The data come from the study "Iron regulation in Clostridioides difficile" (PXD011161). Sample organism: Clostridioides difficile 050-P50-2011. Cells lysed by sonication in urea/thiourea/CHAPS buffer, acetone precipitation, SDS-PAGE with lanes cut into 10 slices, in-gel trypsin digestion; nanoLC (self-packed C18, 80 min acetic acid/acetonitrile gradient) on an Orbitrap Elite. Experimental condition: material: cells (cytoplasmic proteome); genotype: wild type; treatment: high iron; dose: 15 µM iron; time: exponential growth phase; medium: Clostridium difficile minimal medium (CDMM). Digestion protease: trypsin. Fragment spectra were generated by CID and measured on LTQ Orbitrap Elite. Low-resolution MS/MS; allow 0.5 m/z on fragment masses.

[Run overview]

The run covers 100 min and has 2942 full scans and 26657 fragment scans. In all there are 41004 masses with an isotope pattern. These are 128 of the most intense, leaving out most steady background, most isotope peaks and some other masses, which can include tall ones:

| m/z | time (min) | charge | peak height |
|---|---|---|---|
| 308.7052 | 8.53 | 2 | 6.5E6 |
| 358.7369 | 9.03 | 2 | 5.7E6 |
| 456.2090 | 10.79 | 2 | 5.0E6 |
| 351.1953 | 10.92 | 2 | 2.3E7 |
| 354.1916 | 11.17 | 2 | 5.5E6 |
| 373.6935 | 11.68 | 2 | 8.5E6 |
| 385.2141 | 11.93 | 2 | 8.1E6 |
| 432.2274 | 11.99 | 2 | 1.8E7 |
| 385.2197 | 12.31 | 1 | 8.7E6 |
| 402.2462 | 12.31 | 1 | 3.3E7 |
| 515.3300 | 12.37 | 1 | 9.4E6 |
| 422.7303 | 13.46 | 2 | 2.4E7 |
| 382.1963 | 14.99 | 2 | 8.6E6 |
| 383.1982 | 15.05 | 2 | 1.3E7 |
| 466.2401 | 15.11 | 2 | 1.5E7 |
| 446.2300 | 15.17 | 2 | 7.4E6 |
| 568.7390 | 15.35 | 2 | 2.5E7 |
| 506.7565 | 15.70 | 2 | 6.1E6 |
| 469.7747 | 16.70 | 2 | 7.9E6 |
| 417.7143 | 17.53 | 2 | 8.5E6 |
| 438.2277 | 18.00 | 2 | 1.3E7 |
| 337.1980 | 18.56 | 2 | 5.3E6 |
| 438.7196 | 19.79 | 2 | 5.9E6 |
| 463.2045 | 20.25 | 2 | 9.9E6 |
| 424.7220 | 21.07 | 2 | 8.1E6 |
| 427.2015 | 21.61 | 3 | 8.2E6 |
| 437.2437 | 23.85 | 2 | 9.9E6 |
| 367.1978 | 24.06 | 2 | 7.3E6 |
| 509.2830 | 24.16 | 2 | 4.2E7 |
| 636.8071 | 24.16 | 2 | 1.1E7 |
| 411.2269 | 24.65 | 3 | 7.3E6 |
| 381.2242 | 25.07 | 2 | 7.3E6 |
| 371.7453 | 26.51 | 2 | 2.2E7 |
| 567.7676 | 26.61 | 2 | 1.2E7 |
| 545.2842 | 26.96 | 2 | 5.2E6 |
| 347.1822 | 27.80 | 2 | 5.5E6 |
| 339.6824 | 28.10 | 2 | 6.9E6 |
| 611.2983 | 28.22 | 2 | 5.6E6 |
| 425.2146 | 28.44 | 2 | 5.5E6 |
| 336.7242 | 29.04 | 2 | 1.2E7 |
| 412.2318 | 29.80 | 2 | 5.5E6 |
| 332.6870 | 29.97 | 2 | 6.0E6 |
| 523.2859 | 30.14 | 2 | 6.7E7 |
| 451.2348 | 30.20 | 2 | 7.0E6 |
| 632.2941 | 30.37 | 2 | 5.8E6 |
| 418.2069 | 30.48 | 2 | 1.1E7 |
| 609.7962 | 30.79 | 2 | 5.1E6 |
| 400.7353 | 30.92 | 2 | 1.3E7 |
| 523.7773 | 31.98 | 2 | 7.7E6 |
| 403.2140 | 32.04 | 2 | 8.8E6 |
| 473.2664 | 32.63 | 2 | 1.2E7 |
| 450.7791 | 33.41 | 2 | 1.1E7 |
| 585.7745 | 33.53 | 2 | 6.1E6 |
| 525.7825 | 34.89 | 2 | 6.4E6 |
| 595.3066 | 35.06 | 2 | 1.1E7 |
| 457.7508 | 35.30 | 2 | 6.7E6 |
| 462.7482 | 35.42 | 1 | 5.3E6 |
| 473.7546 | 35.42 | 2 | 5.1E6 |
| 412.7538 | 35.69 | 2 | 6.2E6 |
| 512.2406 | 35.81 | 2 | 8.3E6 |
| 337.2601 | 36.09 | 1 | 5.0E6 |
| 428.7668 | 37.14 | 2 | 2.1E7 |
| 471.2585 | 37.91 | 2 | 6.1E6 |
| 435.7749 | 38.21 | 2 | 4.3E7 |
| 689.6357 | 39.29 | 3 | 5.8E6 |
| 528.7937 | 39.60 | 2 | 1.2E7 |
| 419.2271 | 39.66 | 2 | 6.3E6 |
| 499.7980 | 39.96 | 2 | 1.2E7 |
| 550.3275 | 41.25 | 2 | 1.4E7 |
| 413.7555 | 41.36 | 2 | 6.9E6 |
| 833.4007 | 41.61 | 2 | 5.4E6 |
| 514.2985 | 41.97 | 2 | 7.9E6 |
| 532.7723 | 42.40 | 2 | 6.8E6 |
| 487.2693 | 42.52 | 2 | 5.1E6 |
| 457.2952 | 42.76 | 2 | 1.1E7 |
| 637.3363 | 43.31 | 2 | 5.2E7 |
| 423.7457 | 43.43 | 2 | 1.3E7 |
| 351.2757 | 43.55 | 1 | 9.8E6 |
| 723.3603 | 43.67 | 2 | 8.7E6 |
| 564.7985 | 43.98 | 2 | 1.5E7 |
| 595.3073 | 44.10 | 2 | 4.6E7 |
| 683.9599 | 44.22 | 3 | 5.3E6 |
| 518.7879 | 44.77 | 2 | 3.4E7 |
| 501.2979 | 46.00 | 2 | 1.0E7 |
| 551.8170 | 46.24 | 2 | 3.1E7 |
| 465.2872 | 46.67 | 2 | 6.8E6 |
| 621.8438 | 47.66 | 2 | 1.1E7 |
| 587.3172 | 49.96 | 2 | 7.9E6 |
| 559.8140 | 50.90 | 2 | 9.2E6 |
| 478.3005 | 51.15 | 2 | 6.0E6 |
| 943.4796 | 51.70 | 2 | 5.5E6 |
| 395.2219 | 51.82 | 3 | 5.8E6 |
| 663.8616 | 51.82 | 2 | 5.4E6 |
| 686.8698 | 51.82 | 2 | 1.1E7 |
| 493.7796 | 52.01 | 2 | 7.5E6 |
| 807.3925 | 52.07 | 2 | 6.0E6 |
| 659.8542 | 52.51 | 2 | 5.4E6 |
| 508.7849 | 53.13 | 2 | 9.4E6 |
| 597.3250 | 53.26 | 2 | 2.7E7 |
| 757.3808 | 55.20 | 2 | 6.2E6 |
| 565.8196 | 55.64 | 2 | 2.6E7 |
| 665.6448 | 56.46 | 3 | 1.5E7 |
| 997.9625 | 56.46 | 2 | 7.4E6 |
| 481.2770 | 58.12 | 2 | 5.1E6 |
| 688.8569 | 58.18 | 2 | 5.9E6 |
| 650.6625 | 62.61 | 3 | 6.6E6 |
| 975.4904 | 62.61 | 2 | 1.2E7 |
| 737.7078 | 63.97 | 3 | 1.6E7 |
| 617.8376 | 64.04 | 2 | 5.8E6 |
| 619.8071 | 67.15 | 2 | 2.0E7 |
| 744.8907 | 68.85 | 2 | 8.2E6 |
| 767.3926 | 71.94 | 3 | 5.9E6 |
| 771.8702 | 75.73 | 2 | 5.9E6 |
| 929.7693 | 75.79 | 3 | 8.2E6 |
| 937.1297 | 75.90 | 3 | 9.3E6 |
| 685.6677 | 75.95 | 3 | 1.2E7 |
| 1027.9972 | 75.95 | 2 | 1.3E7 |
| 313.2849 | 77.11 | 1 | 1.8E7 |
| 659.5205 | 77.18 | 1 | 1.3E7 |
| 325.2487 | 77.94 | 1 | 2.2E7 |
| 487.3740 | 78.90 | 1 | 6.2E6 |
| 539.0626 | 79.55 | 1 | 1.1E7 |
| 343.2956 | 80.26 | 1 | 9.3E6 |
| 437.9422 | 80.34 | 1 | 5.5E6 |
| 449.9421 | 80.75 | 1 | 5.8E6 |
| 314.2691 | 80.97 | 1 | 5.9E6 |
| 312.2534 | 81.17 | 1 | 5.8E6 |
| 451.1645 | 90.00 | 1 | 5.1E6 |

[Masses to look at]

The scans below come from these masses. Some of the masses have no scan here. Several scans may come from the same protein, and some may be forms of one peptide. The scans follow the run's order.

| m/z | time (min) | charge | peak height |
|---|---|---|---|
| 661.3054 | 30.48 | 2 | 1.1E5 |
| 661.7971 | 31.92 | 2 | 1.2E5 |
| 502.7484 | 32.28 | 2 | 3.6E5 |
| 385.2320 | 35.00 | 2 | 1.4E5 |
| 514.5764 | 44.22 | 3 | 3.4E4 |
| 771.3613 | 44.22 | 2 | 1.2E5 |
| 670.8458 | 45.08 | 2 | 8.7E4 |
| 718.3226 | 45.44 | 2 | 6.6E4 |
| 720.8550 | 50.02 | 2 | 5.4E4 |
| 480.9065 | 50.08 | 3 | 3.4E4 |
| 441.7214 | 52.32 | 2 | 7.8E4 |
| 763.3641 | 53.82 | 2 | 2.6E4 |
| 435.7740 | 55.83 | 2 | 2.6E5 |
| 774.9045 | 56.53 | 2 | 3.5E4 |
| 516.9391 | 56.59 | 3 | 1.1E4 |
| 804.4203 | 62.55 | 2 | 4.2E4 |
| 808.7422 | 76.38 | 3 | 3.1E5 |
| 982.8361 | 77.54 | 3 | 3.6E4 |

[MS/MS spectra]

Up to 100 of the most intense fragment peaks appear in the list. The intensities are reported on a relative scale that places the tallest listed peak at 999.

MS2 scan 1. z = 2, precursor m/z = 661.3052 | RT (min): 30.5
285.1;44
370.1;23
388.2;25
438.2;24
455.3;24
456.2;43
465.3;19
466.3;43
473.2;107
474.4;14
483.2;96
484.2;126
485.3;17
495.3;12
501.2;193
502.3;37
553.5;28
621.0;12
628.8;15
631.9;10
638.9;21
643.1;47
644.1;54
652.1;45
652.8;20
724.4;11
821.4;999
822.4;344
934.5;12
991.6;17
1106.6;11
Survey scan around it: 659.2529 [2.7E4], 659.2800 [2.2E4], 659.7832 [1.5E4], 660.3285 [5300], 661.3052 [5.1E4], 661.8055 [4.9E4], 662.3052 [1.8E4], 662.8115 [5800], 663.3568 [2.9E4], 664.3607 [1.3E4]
Interpretation: SENGIPNDYNAK
Chance of being right: 0.99
Alternatives: none found
Fragment assignments: {"y4": 495.3, "y7": 821.4, "y10^2": 553.5, "b4": 388.2, "b5": 501.2, "b4-H2O": 370.1, "b5-H2O": 483.2, "b5-NH3": 484.2, "a5": 473.2, "b5-NH3+i": 485.3, "b5+i": 502.3, "y7+i": 822.4}

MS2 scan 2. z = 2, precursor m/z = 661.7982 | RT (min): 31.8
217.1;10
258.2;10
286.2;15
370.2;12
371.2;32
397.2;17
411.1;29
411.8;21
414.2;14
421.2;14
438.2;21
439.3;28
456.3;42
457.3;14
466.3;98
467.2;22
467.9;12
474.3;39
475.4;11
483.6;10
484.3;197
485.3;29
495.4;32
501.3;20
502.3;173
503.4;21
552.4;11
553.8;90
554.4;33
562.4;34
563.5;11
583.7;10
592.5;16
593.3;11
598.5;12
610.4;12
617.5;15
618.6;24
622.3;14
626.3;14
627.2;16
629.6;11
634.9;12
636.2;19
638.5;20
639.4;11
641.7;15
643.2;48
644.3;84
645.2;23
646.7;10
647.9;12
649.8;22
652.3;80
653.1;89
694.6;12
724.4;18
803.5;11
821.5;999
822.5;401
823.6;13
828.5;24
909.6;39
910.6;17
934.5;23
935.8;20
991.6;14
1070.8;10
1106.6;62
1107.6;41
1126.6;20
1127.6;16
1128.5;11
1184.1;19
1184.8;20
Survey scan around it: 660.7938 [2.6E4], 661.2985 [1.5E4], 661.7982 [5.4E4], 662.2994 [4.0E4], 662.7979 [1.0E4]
Compared with scan 1, the neutral mass is about 0.99 Da heavier. Shared peaks include that scan's y4, y7 and y10^2.
Interpretation: SEN[Deamidated]GIPNDYNAK
Chance of being right: 0.95
Alternatives: none found
Fragment assignments: {"y4": 495.4, "y7": 821.5, "y8": 934.5, "y10": 1106.6, "y10^2": 553.8, "y11^2": 618.6, "b5": 502.3, "b8": 828.5, "b4-H2O": 371.2, "b5-H2O": 484.3, "a5": 474.3, "precursor-H2O^2": 653.1, "b5+i": 503.4, "y7+i": 822.5, "y10+i": 1107.6}

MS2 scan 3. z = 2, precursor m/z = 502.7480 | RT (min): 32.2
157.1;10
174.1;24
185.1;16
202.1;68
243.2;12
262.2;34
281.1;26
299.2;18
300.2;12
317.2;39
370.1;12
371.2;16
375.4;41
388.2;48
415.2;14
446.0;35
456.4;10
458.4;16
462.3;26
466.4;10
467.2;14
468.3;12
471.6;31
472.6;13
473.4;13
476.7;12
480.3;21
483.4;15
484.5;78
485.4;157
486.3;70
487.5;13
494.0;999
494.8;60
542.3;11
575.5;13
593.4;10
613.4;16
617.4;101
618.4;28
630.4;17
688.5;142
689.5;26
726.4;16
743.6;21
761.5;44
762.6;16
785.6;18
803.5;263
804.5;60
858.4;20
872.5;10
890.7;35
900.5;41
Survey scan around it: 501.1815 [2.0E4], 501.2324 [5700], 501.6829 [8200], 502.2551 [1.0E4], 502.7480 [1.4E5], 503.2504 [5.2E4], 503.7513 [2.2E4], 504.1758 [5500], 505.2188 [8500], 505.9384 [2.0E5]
Interpretation: NSDALEIDK
Chance of being right: 0.99
Alternatives: none found
Fragment assignments: {"y2": 262.2, "y3": 375.4, "y5": 617.4, "y6": 688.5, "y7": 803.5, "y8": 890.7, "y8^2": 446.0, "b2": 202.1, "b3": 317.2, "b4": 388.2, "b7": 743.6, "a2": 174.1, "precursor-H2O^2": 494.0, "y5+i": 618.4, "y6+i": 689.5, "y7+i": 804.5}

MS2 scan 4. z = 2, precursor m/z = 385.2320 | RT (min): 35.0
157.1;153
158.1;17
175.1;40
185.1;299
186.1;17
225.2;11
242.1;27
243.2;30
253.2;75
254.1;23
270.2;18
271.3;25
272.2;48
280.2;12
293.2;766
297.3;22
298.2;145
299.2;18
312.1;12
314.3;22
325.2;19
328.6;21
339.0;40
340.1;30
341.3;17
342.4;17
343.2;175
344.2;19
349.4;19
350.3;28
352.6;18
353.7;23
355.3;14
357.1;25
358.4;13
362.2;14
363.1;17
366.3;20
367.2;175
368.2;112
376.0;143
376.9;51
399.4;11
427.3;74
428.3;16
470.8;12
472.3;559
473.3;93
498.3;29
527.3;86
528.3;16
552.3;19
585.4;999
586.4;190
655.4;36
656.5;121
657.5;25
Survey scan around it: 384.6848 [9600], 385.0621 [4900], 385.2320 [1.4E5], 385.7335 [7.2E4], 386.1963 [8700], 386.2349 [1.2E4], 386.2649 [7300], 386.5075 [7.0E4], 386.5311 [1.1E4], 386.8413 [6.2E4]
Interpretation: LAIEAPR
Chance of being right: 0.99
Alternatives: none found
Fragment assignments: {"y1": 175.1, "y2": 272.2, "y3": 343.2, "y4": 472.3, "y5": 585.4, "y5^2": 293.2, "y6": 656.5, "b2": 185.1, "b3": 298.2, "b4": 427.3, "b5": 498.3, "y1-H2O or a2": 157.1, "precursor-H2O^2": 376.0, "b4+i": 428.3, "y4+i": 473.3, "y5+i": 586.4, "y6+i": 657.5}

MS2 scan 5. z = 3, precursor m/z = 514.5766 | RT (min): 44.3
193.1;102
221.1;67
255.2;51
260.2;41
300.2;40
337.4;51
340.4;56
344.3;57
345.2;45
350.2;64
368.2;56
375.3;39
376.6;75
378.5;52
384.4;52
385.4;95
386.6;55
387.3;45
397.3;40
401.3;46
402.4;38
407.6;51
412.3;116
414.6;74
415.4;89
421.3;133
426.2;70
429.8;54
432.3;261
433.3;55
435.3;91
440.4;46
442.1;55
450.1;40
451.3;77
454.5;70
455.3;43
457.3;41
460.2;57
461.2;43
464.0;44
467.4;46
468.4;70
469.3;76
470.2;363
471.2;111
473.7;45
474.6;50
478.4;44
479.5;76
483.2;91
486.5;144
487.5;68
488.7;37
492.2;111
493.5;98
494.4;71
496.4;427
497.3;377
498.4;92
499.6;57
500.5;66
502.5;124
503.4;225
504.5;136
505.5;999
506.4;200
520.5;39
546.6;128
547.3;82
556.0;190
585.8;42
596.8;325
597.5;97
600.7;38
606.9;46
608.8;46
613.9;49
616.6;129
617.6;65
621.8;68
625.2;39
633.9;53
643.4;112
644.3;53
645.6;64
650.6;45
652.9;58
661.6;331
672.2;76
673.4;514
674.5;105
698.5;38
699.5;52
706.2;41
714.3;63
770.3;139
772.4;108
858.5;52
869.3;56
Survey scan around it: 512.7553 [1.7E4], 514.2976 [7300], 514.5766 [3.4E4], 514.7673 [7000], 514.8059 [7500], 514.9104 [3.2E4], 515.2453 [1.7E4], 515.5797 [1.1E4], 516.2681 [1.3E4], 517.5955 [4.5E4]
Interpretation: GYETGDM[Oxidation]VGLAGVEK
Chance of being right: 0.99
Alternatives: none found
Fragment assignments: {"y3": 375.3, "y4": 432.3, "y5": 503.4, "y6": 616.6, "y7": 673.4, "y8": 772.4, "y11^2": 546.6, "y12^2": 596.8, "y13^2": 661.6, "b2": 221.1, "b3": 350.2, "b4": 451.3, "b7": 770.3, "b8": 869.3, "b8^2": 435.3, "b11^2": 556.0, "y4-NH3": 415.4, "a2": 193.1, "y4+i": 433.3, "y6+i": 617.6, "y7+i": 674.5}

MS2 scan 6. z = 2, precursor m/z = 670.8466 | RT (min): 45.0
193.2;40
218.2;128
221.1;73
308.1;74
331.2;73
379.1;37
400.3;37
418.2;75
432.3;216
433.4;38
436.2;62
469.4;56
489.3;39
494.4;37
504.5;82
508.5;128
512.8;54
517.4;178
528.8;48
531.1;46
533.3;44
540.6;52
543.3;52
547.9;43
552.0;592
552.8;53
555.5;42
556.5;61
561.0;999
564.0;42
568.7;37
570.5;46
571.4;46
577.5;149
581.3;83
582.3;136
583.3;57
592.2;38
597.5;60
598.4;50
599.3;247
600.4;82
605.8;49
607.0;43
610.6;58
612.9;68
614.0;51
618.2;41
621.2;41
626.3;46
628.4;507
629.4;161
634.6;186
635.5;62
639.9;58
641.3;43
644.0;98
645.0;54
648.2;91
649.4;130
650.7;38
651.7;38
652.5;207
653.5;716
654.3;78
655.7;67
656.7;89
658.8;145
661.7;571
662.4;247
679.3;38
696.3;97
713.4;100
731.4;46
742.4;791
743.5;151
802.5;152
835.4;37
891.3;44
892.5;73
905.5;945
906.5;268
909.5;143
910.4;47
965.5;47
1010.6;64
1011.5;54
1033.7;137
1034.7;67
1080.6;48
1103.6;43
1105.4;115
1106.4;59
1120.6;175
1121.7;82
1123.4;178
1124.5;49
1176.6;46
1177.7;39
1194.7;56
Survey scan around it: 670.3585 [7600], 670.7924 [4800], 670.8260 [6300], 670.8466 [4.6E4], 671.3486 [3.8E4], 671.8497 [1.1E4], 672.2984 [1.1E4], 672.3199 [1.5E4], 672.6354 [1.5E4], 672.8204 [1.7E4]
Interpretation: GYSQYNPVTIAK
Chance of being right: 0.99
Alternatives: none found
Fragment assignments: {"y2": 218.2, "y3": 331.2, "y4": 432.3, "y6": 628.4, "y7": 742.4, "y8": 905.5, "y9": 1033.7, "y9^2": 517.4, "y10": 1120.6, "y10^2": 561.0, "b2": 221.1, "b3": 308.1, "b4": 436.2, "b5": 599.3, "b6": 713.4, "b8": 909.5, "b9": 1010.6, "b10": 1123.4, "b11": 1194.7, "y10-NH3": 1103.6, "y10-H2O^2": 552.0, "b4-H2O": 418.2, "b5-H2O": 581.3, "b5-NH3": 582.3, "b6-NH3": 696.3, "b8-NH3": 892.5, "b11-H2O": 1176.6, "a2": 193.2, "precursor-H2O^2": 661.7, "y4+i": 433.4, "b5-NH3+i": 583.3, "b5+i": 600.4, "y6+i": 629.4, "y7+i": 743.5, "y8+i": 906.5, "b8+i": 910.4, "y9+i": 1034.7, "y10+i": 1121.7, "b10+i": 1124.5}

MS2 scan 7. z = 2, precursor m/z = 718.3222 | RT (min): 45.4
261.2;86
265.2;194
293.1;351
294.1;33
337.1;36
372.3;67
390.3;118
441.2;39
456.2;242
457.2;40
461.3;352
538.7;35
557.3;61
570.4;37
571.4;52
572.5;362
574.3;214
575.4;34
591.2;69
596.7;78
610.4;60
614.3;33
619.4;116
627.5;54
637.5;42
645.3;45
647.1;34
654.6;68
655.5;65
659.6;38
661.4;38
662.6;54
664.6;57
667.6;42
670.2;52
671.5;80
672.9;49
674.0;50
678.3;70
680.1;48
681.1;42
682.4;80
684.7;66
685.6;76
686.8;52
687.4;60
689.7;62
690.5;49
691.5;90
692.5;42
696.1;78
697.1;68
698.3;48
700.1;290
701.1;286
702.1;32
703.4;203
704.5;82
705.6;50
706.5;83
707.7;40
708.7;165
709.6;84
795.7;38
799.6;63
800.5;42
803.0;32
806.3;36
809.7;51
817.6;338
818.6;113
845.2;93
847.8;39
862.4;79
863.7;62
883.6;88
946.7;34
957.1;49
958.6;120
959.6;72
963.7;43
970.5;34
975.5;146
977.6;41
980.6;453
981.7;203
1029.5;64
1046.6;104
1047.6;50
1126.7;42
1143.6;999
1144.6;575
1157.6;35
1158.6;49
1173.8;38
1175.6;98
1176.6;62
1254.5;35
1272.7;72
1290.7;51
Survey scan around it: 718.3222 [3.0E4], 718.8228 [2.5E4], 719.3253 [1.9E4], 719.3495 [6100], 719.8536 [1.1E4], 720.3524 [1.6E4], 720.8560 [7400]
Interpretation: YEYYNELAENK
Chance of being right: 0.99
Alternatives: none found
Fragment assignments: {"y2": 261.2, "y3": 390.3, "y4": 461.3, "y5": 574.3, "y6": 703.4, "y7": 817.6, "y8": 980.6, "y9": 1143.6, "y9^2": 572.5, "y10": 1272.7, "b2": 293.1, "b3": 456.2, "b4": 619.4, "b6": 862.4, "b7": 975.5, "b8": 1046.6, "b9": 1175.6, "y3-H2O": 372.3, "y7-H2O": 799.6, "b8-NH3": 1029.5, "b9-H2O": 1157.6, "b9-NH3": 1158.6, "a2": 265.2, "a4": 591.2, "b3+i": 457.2, "y5+i": 575.4, "y6+i": 704.5, "y7+i": 818.6, "y8+i": 981.7, "b8+i": 1047.6, "y9+i": 1144.6, "b9+i": 1176.6}

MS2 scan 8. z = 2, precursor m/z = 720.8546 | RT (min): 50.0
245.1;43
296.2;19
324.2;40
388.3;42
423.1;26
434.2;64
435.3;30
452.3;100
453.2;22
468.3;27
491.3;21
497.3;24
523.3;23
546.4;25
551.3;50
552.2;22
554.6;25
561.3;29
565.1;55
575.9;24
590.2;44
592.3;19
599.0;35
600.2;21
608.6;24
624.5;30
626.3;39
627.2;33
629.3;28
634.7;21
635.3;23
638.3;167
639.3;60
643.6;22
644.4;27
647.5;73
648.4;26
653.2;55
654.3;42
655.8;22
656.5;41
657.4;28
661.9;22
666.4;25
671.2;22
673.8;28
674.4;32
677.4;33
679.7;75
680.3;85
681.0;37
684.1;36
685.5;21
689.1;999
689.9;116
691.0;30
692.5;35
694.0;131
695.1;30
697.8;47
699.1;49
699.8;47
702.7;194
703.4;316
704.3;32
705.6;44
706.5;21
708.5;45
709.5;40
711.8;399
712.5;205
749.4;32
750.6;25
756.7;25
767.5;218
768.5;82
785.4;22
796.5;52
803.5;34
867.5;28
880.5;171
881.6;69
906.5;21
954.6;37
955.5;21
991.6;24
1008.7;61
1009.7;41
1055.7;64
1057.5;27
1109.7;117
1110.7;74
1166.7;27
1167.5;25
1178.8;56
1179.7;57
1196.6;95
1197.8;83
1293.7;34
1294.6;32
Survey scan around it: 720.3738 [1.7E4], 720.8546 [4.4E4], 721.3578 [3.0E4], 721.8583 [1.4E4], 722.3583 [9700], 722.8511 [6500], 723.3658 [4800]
Interpretation: M[Oxidation]PSTQIESYLQK
Chance of being right: 0.99
Alternatives: none found
Fragment assignments: {"y3": 388.3, "y4": 551.3, "y5": 638.3, "y6": 767.5, "y7": 880.5, "y8": 1008.7, "y9": 1109.7, "y10": 1196.6, "y11": 1293.7, "b2": 245.1, "b5": 561.3, "b6": 674.4, "b7": 803.5, "b10": 1166.7, "y6-H2O": 749.4, "b7-H2O": 785.4, "precursor-H2O^2": 711.8, "y4+i": 552.2, "y5+i": 639.3, "y6+i": 768.5, "y7+i": 881.6, "y8+i": 1009.7, "y9+i": 1110.7, "b10+i": 1167.5, "y10+i": 1197.8}

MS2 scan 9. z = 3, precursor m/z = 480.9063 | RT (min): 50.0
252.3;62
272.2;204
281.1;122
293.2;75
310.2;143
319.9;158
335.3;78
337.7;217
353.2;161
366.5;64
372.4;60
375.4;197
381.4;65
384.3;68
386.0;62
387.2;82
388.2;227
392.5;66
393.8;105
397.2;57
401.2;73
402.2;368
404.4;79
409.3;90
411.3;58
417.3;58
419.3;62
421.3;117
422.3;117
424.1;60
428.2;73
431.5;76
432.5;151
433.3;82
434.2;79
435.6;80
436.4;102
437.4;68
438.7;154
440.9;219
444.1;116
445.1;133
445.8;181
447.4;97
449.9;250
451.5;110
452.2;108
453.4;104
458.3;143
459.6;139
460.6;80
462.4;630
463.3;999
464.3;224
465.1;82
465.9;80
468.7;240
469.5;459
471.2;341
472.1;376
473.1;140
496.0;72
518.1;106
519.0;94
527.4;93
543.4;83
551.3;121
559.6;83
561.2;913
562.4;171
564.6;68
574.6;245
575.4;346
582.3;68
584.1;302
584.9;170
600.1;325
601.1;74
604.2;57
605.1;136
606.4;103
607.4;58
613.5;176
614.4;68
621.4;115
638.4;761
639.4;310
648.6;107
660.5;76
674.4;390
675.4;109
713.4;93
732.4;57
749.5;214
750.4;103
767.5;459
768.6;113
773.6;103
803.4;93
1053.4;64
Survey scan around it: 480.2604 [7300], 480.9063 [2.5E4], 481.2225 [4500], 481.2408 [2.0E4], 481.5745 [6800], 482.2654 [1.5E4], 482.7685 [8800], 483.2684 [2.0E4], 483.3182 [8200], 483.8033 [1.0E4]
Same neutral mass as scan 8, in a different charge state and at about the same time. Recurring here: that scan's b5, b6, b7, y3, y4, y5 and y6.
Interpretation: M[Oxidation]PSTQIESYLQK
Chance of being right: 0.99
Alternatives: none found
Fragment assignments: {"y3": 388.2, "y4": 551.3, "y5": 638.4, "y5^2": 319.9, "y6": 767.5, "y6^2": 384.3, "y7^2": 440.9, "b5": 561.2, "b6": 674.4, "b6^2": 337.7, "b7": 803.4, "b7^2": 402.2, "b8^2": 445.8, "b9": 1053.4, "b9^2": 527.4, "b10^2": 584.1, "b5+i": 562.4, "y5+i": 639.4, "b6+i": 675.4, "y6+i": 768.6}

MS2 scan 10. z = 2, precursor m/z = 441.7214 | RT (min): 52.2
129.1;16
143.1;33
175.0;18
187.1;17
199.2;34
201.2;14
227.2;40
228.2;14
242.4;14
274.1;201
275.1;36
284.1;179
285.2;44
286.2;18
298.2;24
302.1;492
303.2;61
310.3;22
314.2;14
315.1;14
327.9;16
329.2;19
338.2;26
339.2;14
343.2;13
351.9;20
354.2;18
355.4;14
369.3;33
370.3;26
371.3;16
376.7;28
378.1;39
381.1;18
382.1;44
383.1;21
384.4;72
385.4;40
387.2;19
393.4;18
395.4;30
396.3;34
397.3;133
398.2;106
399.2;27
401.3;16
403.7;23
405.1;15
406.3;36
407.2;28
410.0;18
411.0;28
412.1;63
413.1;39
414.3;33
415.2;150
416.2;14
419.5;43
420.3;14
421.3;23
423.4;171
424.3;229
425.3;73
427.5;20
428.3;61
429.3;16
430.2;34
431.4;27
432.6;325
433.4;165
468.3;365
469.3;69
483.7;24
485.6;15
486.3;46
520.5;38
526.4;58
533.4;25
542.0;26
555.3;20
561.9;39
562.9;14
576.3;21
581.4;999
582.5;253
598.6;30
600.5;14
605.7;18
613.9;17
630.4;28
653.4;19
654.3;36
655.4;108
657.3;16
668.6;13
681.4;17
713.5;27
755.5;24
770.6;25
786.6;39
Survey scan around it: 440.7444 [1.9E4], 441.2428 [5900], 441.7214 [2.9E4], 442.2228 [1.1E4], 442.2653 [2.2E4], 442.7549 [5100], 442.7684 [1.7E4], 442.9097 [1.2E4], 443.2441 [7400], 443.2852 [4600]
Interpretation: DWLASYK
Chance of being right: 0.95
Alternatives: none found
Fragment assignments: {"y2": 310.3, "y3": 397.3, "y4": 468.3, "y5": 581.4, "b2": 302.1, "b3": 415.2, "b4": 486.3, "b2-H2O": 284.1, "a2": 274.1, "precursor-H2O^2": 432.6, "b3+i": 416.2, "y4+i": 469.3, "y5+i": 582.5}

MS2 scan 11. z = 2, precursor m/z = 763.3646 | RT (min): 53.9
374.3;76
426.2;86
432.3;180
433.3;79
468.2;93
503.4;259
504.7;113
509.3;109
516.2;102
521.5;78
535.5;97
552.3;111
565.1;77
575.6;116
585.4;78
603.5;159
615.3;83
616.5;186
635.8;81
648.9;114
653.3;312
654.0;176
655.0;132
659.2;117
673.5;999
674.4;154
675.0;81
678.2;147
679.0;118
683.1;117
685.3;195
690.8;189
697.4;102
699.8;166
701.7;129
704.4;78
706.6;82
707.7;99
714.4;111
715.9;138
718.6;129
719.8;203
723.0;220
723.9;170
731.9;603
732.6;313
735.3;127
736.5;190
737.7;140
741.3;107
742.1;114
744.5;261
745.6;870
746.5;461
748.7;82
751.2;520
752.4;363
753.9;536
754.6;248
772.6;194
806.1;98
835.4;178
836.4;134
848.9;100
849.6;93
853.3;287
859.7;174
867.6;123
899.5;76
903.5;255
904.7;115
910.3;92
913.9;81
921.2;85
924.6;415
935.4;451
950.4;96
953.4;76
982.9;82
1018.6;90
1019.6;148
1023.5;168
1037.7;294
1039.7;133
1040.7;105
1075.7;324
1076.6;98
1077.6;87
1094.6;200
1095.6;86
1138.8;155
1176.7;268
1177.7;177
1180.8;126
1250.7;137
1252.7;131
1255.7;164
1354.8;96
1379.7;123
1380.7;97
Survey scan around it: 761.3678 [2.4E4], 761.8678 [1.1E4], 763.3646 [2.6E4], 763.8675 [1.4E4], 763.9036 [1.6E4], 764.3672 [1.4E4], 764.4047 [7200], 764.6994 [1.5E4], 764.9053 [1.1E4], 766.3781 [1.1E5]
Against scan 5, this peptide measures about 15.99 Da lighter. Shared peaks include scan 5's y4, y5, y6, y7 and y8. Shifted by that mass, divided by the ion's charge: that scan's b8 to 853.3, y13^2 to 653.3.
Interpretation: GYETGDMVGLAGVEK
Chance of being right: 0.99
Alternatives: none found
Fragment assignments: {"y4": 432.3, "y5": 503.4, "y6": 616.5, "y7": 673.5, "y8": 772.6, "y9": 903.5, "y10": 1018.6, "y11": 1075.7, "y12": 1176.7, "y13^2": 653.3, "b8": 853.3, "b10": 1023.5, "b11": 1094.6, "b13": 1250.7, "b14": 1379.7, "b8-H2O": 835.4, "y7+i": 674.4, "y9+i": 904.7, "b11+i": 1095.6, "y12+i": 1177.7, "b14+i": 1380.7}

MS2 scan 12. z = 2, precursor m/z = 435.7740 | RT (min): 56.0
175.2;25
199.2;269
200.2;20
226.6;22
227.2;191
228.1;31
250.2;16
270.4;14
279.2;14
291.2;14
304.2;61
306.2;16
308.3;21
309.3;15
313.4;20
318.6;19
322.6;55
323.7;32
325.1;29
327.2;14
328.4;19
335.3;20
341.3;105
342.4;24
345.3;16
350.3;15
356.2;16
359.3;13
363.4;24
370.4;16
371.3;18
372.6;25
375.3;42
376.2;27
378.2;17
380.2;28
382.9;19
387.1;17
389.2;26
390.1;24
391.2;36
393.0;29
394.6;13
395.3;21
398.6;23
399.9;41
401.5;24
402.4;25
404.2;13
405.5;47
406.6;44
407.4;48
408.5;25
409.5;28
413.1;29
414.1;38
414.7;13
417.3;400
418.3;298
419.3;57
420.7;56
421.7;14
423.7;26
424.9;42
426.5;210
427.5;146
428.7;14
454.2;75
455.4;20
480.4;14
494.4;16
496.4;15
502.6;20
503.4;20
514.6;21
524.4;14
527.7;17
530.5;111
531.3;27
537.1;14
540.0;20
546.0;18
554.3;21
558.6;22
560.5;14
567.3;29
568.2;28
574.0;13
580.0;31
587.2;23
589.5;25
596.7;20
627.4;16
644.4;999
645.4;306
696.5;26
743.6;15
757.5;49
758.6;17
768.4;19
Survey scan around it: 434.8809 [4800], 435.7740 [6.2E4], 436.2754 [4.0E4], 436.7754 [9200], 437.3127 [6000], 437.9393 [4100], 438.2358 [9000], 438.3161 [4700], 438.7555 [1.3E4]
Interpretation: LINLLER
Chance of being right: 0.98
Alternatives: none found
Fragment assignments: {"y1": 175.2, "y2": 304.2, "y3": 417.3, "y4": 530.5, "y5": 644.4, "y6": 757.5, "b2": 227.2, "b3": 341.3, "b6": 696.5, "a2": 199.2, "y4+i": 531.3, "y5+i": 645.4, "y6+i": 758.6}

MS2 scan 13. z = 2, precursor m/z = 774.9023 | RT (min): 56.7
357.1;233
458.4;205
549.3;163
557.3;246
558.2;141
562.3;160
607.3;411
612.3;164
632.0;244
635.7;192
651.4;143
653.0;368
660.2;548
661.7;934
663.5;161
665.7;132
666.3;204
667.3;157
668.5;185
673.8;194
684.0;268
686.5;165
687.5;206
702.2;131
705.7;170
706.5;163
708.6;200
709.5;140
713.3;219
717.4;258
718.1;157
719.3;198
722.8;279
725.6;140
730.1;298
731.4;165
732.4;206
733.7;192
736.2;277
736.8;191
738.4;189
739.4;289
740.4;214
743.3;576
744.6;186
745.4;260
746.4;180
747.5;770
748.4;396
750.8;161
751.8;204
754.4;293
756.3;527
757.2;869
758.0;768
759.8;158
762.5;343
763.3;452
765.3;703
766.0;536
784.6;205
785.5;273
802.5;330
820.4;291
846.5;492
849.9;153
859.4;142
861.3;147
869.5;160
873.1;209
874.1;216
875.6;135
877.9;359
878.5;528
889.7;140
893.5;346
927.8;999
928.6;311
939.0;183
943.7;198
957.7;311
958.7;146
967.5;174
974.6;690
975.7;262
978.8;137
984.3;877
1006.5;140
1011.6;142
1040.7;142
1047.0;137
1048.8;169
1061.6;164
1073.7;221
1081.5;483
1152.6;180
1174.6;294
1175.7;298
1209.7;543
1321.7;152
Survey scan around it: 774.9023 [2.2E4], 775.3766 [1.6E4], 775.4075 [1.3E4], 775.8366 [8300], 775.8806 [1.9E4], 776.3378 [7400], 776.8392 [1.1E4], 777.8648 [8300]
Interpretation: NLFTVQVSGNDINK
Chance of being right: 0.99
Alternatives: none found
Fragment assignments: {"y6": 660.2, "y7": 747.5, "y8": 846.5, "y9": 974.6, "y10": 1073.7, "y11": 1174.6, "y12": 1321.7, "y12^2": 661.7, "y13^2": 718.1, "b7": 802.5, "b8": 889.7, "b11": 1175.7, "b4-H2O": 458.4, "b5-H2O": 557.3, "b6-NH3": 686.5, "b7-NH3": 785.5, "precursor-H2O^2": 766.0, "y7+i": 748.4, "y9+i": 975.7}

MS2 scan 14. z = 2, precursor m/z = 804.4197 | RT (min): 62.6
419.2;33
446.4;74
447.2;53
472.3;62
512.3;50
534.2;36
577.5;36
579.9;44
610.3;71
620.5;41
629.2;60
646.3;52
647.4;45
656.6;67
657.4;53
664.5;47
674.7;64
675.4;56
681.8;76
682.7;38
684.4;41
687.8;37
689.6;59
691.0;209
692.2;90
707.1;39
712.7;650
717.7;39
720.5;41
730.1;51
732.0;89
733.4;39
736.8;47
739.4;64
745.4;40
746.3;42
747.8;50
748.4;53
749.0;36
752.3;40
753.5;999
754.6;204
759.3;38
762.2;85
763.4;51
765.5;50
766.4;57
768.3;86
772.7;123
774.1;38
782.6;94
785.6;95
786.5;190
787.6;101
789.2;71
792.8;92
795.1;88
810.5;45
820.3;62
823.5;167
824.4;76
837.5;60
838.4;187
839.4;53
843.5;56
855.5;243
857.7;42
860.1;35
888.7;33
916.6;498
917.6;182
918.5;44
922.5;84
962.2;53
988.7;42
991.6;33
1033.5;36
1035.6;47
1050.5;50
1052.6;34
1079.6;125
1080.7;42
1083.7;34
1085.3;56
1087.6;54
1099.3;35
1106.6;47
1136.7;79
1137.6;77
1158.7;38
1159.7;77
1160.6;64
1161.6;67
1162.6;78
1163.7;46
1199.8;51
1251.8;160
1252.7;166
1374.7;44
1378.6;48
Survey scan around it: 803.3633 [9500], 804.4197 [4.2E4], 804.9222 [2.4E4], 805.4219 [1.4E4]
Interpretation: LNEN[Deamidated]GYYPPILVSK
Chance of being right: 0.95
Alternatives: none found
Fragment assignments: {"y4": 446.4, "y6": 656.6, "y7": 753.5, "y8": 916.6, "y9": 1079.6, "y10": 1136.7, "y11": 1251.8, "y12^2": 691.0, "b4": 472.3, "b7": 855.5, "b10": 1162.6, "b12": 1374.7, "b5-NH3": 512.3, "b7-NH3": 838.4, "y7+i": 754.6, "b7-NH3+i": 839.4, "y8+i": 917.6, "y9+i": 1080.7, "b10+i": 1163.7}

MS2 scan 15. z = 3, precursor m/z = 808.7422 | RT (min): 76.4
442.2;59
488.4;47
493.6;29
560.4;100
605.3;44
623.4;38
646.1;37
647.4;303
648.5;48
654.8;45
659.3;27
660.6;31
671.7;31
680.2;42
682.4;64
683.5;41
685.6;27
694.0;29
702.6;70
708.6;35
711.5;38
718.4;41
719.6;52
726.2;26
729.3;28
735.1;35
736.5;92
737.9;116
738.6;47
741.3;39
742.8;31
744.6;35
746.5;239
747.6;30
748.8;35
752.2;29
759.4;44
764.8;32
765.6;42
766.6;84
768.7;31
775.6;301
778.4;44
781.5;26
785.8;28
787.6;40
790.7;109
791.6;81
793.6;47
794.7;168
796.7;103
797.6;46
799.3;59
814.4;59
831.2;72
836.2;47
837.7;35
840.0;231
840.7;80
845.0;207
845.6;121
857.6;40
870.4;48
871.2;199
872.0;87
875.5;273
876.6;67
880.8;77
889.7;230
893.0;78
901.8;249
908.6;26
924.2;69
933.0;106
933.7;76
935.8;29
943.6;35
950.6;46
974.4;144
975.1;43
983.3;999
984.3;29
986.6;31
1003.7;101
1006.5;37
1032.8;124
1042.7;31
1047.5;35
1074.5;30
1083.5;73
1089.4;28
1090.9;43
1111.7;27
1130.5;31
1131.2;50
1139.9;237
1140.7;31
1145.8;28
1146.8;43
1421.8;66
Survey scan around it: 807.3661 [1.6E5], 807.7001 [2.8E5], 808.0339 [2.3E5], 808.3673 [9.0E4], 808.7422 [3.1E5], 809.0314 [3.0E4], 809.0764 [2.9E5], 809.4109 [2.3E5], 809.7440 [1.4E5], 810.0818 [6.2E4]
Interpretation: SGDTVYLTLDKDLQEVSDNALK
Chance of being right: 0.99
Alternatives: none found
Fragment assignments: {"y5": 560.4, "y6": 647.4, "y7": 746.5, "y8": 875.5, "y9": 1003.7, "y13^2": 737.9, "y14^2": 794.7, "y15^2": 845.0, "y16^2": 901.8, "y17^2": 983.3, "y18^2": 1032.8, "b6": 623.4, "b7": 736.5, "b9": 950.6, "b13": 1421.8, "b13^2": 711.5, "b14^2": 775.6, "b15^2": 840.0, "b16^2": 889.7, "b17^2": 933.0, "b21^2": 1139.9, "b6-H2O": 605.3, "b7-H2O": 718.4, "b14-H2O^2": 766.6, "y6+i": 648.5, "y7+i": 747.6, "y8+i": 876.6}

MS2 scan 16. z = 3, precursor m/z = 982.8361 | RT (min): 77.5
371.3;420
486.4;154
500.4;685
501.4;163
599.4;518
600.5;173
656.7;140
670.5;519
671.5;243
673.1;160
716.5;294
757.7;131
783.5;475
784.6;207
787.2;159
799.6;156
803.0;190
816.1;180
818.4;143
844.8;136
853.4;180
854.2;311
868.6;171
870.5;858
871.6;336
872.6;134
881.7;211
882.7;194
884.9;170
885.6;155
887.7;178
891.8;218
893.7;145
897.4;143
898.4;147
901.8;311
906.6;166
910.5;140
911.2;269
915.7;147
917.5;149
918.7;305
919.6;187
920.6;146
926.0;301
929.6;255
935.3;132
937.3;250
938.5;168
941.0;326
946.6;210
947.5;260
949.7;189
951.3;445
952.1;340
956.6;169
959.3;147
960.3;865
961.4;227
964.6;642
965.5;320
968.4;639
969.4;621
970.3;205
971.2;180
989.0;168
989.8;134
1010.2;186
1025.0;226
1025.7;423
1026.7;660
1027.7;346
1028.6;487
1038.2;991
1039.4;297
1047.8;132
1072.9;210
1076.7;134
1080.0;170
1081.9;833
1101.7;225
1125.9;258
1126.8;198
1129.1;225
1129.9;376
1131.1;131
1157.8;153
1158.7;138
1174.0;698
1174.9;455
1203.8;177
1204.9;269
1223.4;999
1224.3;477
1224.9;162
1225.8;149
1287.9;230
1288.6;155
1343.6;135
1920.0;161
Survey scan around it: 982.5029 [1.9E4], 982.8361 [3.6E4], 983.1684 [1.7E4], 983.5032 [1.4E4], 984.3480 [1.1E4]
Interpretation: DVGETTIAQIEESAM[Oxidation]DLVGVSIAVEPVR as its M+2 isotope
Chance of being right: 0.99
Alternatives: none found
Fragment assignments: {"y3": 371.3, "y4": 500.4, "y5": 599.4, "y6": 670.5, "y7": 783.5, "y8": 870.5, "y10": 1026.7, "y18^2": 959.3, "b7": 716.5, "b10": 1028.6, "b16^2": 854.2, "b17^2": 910.5, "b18^2": 960.3, "b20^2": 1038.2, "b21^2": 1081.9, "b23^2": 1174.0, "b24^2": 1223.4, "b25^2": 1287.9, "y17-H2O^2": 885.6, "b9-H2O": 897.4, "b18-H2O^2": 951.3, "b22-H2O^2": 1129.1, "y4+i": 501.4, "y5+i": 600.5, "y6+i": 671.5, "y7+i": 784.6, "y8+i": 871.6, "y10+i": 1027.7}

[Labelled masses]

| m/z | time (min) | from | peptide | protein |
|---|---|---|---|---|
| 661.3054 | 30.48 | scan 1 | SENGIPNDYNAK | Penicillin-binding protein with a N-terminal TonB-box (A0AAX3GWR1) |
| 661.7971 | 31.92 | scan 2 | SEN[Deamidated]GIPNDYNAK | Penicillin-binding protein with a N-terminal TonB-box (A0AAX3GWR1) |
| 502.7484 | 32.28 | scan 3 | NSDALEIDK | Penicillin-binding protein with a N-terminal TonB-box (A0AAX3GWR1) |
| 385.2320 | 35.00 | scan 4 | LAIEAPR | Penicillin-binding protein with a N-terminal TonB-box (A0AAX3GWR1) |
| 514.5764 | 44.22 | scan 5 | GYETGDM[Oxidation]VGLAGVEK | Penicillin-binding protein with a N-terminal TonB-box (A0AAX3GWR1) |
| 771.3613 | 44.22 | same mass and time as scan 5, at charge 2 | GYETGDM[Oxidation]VGLAGVEK | Penicillin-binding protein with a N-terminal TonB-box (A0AAX3GWR1) |
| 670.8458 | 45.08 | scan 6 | GYSQYNPVTIAK | Penicillin-binding protein with a N-terminal TonB-box (A0AAX3GWR1) |
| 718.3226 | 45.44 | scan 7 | YEYYNELAENK | Penicillin-binding protein with a N-terminal TonB-box (A0AAX3GWR1) |
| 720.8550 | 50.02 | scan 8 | M[Oxidation]PSTQIESYLQK | Penicillin-binding protein with a N-terminal TonB-box (A0AAX3GWR1) |
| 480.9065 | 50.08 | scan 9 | M[Oxidation]PSTQIESYLQK | Penicillin-binding protein with a N-terminal TonB-box (A0AAX3GWR1) |
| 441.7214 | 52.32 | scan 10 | DWLASYK | Penicillin-binding protein with a N-terminal TonB-box (A0AAX3GWR1) |
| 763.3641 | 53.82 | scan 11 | GYETGDMVGLAGVEK | Penicillin-binding protein with a N-terminal TonB-box (A0AAX3GWR1) |
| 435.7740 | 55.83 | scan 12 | LINLLER | Penicillin-binding protein with a N-terminal TonB-box (A0AAX3GWR1) |
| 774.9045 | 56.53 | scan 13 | NLFTVQVSGNDINK | Penicillin-binding protein with a N-terminal TonB-box (A0AAX3GWR1) |
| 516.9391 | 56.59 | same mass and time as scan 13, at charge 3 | NLFTVQVSGNDINK | Penicillin-binding protein with a N-terminal TonB-box (A0AAX3GWR1) |
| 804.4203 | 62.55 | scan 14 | LNEN[Deamidated]GYYPPILVSK | Penicillin-binding protein with a N-terminal TonB-box (A0AAX3GWR1) |
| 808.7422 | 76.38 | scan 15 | SGDTVYLTLDKDLQEVSDNALK | Penicillin-binding protein with a N-terminal TonB-box (A0AAX3GWR1) |
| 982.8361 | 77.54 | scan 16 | DVGETTIAQIEESAM[Oxidation]DLVGVSIAVEPVR as its M+2 isotope | Penicillin-binding protein with a N-terminal TonB-box (A0AAX3GWR1) |

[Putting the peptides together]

- Scans 1, 2, 3, 4, 5, 6, 7, 8, 9, 10, 11, 12, 13, 14, 15 and 16: 13 peptides of Penicillin-binding protein with a N-terminal TonB-box (ftsI_2, A0AAX3GWR1). These scans cover residues 36-46, 51-57, 73-86, 102-108, 139-150, 182-195, 206-212, 229-237, 258-297, 315-341 and 375-396 of its 992 residues.